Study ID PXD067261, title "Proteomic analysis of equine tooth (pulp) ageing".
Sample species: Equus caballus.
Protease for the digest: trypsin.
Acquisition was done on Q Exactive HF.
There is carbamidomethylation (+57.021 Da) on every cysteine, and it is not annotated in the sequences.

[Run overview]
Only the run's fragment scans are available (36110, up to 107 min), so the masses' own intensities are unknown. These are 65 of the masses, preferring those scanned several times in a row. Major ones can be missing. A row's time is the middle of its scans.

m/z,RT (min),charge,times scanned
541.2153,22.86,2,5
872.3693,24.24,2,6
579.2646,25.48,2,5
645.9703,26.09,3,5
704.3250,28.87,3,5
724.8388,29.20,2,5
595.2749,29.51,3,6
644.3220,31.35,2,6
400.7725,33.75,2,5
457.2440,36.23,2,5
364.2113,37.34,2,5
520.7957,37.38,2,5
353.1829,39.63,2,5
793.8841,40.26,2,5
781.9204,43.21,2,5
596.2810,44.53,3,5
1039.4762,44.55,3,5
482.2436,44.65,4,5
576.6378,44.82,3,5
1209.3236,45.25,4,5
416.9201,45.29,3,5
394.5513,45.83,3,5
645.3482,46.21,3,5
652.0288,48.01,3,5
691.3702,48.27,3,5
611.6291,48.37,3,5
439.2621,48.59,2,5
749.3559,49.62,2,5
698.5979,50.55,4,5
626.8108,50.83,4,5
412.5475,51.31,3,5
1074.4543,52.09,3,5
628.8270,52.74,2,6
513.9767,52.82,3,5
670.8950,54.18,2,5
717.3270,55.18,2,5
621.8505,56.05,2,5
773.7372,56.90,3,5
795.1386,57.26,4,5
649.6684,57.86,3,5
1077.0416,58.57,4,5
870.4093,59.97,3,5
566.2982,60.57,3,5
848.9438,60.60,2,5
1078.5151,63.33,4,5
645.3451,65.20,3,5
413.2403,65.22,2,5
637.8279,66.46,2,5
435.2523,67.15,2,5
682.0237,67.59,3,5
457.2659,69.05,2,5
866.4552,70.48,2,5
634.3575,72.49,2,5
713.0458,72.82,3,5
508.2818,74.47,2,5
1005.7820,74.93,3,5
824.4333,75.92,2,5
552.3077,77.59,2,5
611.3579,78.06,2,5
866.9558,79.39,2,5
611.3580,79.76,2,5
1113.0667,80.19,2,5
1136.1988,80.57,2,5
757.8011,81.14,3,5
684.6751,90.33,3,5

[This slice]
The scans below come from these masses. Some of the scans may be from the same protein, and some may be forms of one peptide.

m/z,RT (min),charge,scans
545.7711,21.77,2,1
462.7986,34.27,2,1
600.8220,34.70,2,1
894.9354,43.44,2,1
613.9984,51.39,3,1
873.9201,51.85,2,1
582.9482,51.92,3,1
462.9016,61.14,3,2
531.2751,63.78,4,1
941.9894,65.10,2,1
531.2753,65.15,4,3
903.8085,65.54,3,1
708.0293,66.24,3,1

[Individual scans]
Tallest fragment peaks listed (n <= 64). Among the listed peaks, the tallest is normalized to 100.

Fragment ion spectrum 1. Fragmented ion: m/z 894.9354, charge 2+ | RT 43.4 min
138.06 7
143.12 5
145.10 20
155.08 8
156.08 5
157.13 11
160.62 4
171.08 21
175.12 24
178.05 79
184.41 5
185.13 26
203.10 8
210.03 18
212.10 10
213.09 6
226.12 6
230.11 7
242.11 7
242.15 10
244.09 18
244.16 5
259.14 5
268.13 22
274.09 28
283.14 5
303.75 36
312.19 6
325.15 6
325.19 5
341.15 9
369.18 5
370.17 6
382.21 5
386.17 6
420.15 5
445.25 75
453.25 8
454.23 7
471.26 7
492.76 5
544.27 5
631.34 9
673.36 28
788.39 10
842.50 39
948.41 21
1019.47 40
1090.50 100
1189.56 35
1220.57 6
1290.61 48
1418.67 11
Peptide call: LAGEGATVAACDLDGAAAR, probability 99%
Protein: (3R)-3-hydroxyacyl-CoA dehydrogenase (HSD17B8, F6ZN64)
Peaks accounted for:
157.13: a2
175.12: y1
185.13: b2
212.10: GAT-H2O internal
230.11: GAT internal
242.15: b3
244.09: GEG internal
445.25: y5
673.36: y7
788.39: y8
948.41: y9
1019.47: y10
1090.50: y11
1189.56: y12
1290.61: y13
1418.67: y15

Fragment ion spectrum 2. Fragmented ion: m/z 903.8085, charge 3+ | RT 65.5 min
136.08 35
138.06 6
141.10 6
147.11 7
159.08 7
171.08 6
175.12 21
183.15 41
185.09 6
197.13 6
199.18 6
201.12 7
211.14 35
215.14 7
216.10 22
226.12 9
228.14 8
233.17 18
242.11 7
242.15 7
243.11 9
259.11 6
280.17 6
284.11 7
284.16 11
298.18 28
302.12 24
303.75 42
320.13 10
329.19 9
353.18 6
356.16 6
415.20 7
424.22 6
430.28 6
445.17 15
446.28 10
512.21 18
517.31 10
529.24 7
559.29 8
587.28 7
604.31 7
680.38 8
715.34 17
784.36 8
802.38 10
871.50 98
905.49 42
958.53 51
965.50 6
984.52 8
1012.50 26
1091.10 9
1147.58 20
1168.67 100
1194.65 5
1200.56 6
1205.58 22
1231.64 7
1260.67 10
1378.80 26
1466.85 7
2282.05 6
Peptide call: NTNAGAPPGTAYQSPLPLSPGSLSALAR via the M+1 peak, probability 90%
Protein: 2-oxoglutarate dehydrogenase complex component E1 (OGDH, F6WSE2)
Peaks accounted for:
136.08: imm. Y
159.08: GT internal
175.12: y1
183.15: PL-CO internal
185.09: SP internal
201.12: LS internal
211.14: PL internal
216.10: b2
226.12: GAP internal
242.11: SPG internal
243.11: NAG internal
280.17: SPL-H2O internal
298.18: SPL internal
353.18: PPGT internal
424.22: PPGTA internal
430.28: y4
512.21: b6-NH3
517.31: y5
529.24: b6
587.28: PPGTAY internal
871.50: y9
905.49: y18-H2O^2+
958.53: y10
1168.67: y12
1378.80: y14

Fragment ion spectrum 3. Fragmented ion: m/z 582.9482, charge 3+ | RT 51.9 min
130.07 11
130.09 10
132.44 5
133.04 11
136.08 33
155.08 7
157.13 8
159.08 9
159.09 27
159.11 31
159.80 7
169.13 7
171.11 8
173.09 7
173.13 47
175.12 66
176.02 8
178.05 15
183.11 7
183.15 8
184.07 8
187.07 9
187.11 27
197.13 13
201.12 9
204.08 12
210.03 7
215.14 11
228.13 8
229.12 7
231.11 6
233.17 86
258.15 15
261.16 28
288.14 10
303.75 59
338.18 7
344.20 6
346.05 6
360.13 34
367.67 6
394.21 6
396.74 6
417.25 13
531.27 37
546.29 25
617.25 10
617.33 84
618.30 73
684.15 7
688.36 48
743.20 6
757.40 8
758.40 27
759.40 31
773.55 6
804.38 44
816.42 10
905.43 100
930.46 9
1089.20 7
Peptide call: CAQAWLSNQAAELER, probability 99%
Protein: Nestin (NES, F6YXF3)
Peaks accounted for:
133.04: a1
159.09: imm. W
175.12: y1
204.08: a2
360.13: b3
417.25: y3
546.29: y4
617.25: b5
617.33: y5
688.36: y6
816.42: y7
930.46: y8

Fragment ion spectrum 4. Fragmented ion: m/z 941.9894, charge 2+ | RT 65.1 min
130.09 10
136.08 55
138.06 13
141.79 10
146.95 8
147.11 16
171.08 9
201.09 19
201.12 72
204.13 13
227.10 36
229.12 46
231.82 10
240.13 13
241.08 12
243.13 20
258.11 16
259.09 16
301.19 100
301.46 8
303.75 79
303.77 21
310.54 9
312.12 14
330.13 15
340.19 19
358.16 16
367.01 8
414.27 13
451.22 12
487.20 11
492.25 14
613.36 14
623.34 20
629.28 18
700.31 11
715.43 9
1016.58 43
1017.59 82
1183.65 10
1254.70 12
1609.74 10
Peptide call: DLEEAAALEPELSTLPGK, probability 99%
Protein: Nestin (NES, F6YXF3)
Peaks accounted for:
130.09: y1-NH3
147.11: y1
201.12: a2
204.13: y2
229.12: b2
301.19: y3
312.12: EEA-H2O internal
330.13: EEA internal
340.19: LEP internal
358.16: b3
414.27: y4
487.20: b4
629.28: b6
700.31: b7
715.43: y7
1183.65: y11
1254.70: y12

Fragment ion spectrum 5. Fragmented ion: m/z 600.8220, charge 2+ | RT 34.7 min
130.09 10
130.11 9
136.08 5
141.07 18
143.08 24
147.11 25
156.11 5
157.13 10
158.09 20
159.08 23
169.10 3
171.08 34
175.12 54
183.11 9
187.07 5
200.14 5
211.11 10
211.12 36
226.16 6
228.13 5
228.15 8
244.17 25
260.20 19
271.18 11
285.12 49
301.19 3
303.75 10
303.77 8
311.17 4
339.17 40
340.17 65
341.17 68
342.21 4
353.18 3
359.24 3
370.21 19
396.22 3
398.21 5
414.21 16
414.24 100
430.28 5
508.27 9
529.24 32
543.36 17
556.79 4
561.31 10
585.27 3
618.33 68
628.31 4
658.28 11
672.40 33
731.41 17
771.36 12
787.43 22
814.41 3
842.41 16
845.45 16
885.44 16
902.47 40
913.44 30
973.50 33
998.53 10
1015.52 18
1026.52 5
Peptide call: ARADDELAALR, probability 99%
Protein: Nestin (NES, F6YXF3)
Peaks accounted for:
158.09: y1-NH3
175.12: y1
211.12: b2-NH3
228.15: b2
271.18: y2-NH3
342.21: y3-NH3
359.24: y3
414.21: b4
430.28: y4
529.24: b5
543.36: y5
556.79: y10-NH3^2+
658.28: b6
672.40: y6
771.36: b7
787.43: y7
814.41: a8
842.41: b8
885.44: y8-NH3
902.47: y8
913.44: b9
973.50: y9
998.53: a10
1026.52: b10

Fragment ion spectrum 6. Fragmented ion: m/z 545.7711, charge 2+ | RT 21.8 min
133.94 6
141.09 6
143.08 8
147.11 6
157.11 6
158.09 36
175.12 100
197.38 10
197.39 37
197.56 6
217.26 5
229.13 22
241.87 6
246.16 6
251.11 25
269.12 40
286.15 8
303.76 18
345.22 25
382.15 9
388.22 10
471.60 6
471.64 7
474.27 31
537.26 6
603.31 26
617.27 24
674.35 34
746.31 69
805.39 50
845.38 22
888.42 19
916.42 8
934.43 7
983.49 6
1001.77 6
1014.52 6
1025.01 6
Peptide call: ERMAEEVAR, probability 99%
Protein: Nestin (NES, F6YXF3)
Peaks accounted for:
157.11: y1-H2O
158.09: y1-NH3
175.12: y1
229.13: y2-NH3
246.16: y2
269.12: b2-NH3
286.15: b2
345.22: y3
474.27: y4
537.26: precursor-NH3^2+
603.31: y5
617.27: b5
674.35: y6
746.31: b6
805.39: y7
845.38: b7
888.42: a8
916.42: b8

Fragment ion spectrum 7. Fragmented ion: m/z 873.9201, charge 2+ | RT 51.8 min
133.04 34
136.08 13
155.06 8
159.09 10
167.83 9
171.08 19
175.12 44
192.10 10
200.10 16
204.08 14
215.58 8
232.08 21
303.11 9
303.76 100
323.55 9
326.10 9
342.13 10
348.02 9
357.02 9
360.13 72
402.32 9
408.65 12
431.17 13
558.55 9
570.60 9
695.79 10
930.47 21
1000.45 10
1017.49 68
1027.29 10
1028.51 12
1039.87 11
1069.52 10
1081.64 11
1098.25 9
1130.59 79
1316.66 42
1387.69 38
The same neutral mass as scan 3, at another charge and at about the same time. Shared peaks include that scan's b3, y1 and y8.
Peptide call: CAQAWLSNQAAELER, probability 99%
Protein: Nestin (NES, F6YXF3)
Peaks accounted for:
133.04: a1
159.09: imm. W
175.12: y1
200.10: AQ internal
204.08: a2
232.08: b2
342.13: b3-H2O
360.13: b3
431.17: b4
930.47: y8
1000.45: y9-NH3
1017.49: y9
1130.59: y10
1316.66: y11
1387.69: y12

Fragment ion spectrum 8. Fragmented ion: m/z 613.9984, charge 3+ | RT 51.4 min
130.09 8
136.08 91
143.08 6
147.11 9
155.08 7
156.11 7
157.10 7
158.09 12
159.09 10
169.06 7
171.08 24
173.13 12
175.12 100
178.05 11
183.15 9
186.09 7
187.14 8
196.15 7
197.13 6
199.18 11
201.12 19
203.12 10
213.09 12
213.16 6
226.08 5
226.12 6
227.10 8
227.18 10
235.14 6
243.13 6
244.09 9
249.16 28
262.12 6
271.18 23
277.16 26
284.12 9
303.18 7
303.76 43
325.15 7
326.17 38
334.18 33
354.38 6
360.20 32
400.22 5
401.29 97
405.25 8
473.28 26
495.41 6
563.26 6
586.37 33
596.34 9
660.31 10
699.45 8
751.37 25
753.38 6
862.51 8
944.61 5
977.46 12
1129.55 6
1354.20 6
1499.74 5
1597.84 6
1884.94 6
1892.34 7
Peptide call: VIHGQTDPEYLLLGQR via the M+1 peak, probability 99%
Protein: Spectrin beta chain (SPTB, A0A3Q2HTV6)
Peaks accounted for:
136.08: imm. Y
158.09: y1-NH3
175.12: y1
213.16: b2
303.18: y2
360.20: y3
473.28: y4
586.37: y5
699.45: y6
751.37: b7
862.51: y7
977.46: b9

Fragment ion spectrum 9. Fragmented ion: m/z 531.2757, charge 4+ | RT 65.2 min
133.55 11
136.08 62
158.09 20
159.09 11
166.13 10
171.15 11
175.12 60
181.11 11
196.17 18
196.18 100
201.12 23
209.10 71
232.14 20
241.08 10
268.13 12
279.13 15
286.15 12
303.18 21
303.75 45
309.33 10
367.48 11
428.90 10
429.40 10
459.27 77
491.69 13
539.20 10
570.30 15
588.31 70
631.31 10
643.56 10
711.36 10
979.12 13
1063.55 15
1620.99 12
Peptide call: HAAEVARDNLVEEVEGVAGR via the M+1 peak, probability 90%
Protein: Nestin (NES, F6YXF3)
Peaks accounted for:
158.09: y1-NH3
175.12: y1
181.11: a2
209.10: b2
232.14: y2
286.15: y3-NH3
303.18: y3
459.27: y5
570.30: y6-H2O
588.31: y6

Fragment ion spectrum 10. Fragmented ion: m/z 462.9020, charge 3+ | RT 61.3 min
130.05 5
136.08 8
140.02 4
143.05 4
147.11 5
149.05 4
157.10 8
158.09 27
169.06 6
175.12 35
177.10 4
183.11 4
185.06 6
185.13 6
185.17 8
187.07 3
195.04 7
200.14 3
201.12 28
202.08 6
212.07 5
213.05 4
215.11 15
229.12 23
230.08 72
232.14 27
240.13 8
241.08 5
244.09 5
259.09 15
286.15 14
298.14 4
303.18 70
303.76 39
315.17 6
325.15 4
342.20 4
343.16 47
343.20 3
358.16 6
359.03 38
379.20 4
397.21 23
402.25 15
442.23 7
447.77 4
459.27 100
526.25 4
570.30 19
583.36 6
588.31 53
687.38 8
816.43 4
Peptide call: DNLVEEVEGVAGR, probability 99%
Protein: Nestin (NES, F6YXF3)
Peaks accounted for:
157.10: GV internal
158.09: y1-NH3
169.06: EG-H2O internal
175.12: y1
187.07: EG internal
201.12: VE-CO internal
202.08: a2
212.07: b2-H2O
213.05: b2-NH3
215.11: y2-NH3
229.12: VE internal
230.08: b2
232.14: y2
241.08: EE-H2O internal
259.09: EE internal
286.15: y3-NH3
303.18: y3
315.17: a3
325.15: b3-H2O
342.20: LVE internal
343.16: b3
358.16: VEE internal
402.25: y4
442.23: b4
459.27: y5
570.30: y6-H2O
588.31: y6
687.38: y7

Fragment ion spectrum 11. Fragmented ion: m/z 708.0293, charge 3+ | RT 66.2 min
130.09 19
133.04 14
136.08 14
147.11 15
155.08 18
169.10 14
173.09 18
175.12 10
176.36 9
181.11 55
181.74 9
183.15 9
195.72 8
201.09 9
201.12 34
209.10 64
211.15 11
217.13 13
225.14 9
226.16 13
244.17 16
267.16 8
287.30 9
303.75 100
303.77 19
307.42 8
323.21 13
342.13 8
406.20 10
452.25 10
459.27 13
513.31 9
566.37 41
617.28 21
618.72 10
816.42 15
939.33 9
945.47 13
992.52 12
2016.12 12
Peptide call: HAAEVARDNLVEEVEGVAGR via the M+1 peak, probability 90%
Protein: Nestin (NES, F6YXF3)
Peaks accounted for:
175.12: y1
181.11: a2
209.10: b2
459.27: y5
816.42: y8
945.47: y9
992.52: y19^2+

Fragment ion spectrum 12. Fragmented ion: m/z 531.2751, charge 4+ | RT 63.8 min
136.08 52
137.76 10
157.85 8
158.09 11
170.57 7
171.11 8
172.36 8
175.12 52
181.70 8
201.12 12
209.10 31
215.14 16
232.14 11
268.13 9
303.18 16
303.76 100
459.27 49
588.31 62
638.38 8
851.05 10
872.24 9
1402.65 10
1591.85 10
Peptide call: HAAEVARDNLVEEVEGVAGR via the M+1 peak, probability 90%
Protein: Nestin (NES, F6YXF3)
Peaks accounted for:
158.09: y1-NH3
171.11: VA internal
175.12: y1
209.10: b2
232.14: y2
303.18: y3
459.27: y5
588.31: y6

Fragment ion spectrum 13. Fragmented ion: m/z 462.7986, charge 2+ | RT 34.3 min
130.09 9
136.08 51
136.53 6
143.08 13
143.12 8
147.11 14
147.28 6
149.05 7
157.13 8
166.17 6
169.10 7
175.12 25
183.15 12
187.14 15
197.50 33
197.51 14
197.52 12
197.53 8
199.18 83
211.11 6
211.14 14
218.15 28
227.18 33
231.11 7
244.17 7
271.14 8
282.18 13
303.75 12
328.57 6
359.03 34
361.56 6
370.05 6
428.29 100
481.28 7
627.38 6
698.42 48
Peptide call: LLAAQPLAK, probability 99%
Protein: procollagen galactosyltransferase (NIBAN3, F6UJY8)
Peaks accounted for:
130.09: y1-NH3
143.08: AA internal
147.11: y1
183.15: PL-CO internal
199.18: a2
211.14: PL internal
218.15: y2
227.18: b2
271.14: AAQ internal
282.18: PLA internal
428.29: y4
627.38: y6
698.42: y7

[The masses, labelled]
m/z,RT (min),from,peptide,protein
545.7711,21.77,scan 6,ERMAEEVAR,NES
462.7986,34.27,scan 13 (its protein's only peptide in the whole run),LLAAQPLAK,NIBAN3 (rests on one peptide)
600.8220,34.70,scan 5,ARADDELAALR,NES
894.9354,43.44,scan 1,LAGEGATVAACDLDGAAAR,HSD17B8
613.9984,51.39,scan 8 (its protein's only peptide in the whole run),VIHGQTDPEYLLLGQR via the M+1 peak,SPTB (rests on one peptide)
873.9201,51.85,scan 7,CAQAWLSNQAAELER,NES
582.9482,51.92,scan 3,CAQAWLSNQAAELER,NES
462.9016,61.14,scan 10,DNLVEEVEGVAGR,NES
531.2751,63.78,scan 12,HAAEVARDNLVEEVEGVAGR via the M+1 peak,NES
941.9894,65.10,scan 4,DLEEAAALEPELSTLPGK,NES
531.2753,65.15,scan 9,HAAEVARDNLVEEVEGVAGR via the M+1 peak,NES
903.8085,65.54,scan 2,NTNAGAPPGTAYQSPLPLSPGSLSALAR via the M+1 peak,OGDH
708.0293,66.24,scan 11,HAAEVARDNLVEEVEGVAGR via the M+1 peak,NES

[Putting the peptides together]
- Scans 3, 4, 5, 6, 7, 9, 10, 11 and 12: 6 peptides of Nestin (NES, F6YXF3). These scans cover residues 111-121, 132-151, 160-168, 178-192 and 1307-1324 of its 1795 residues.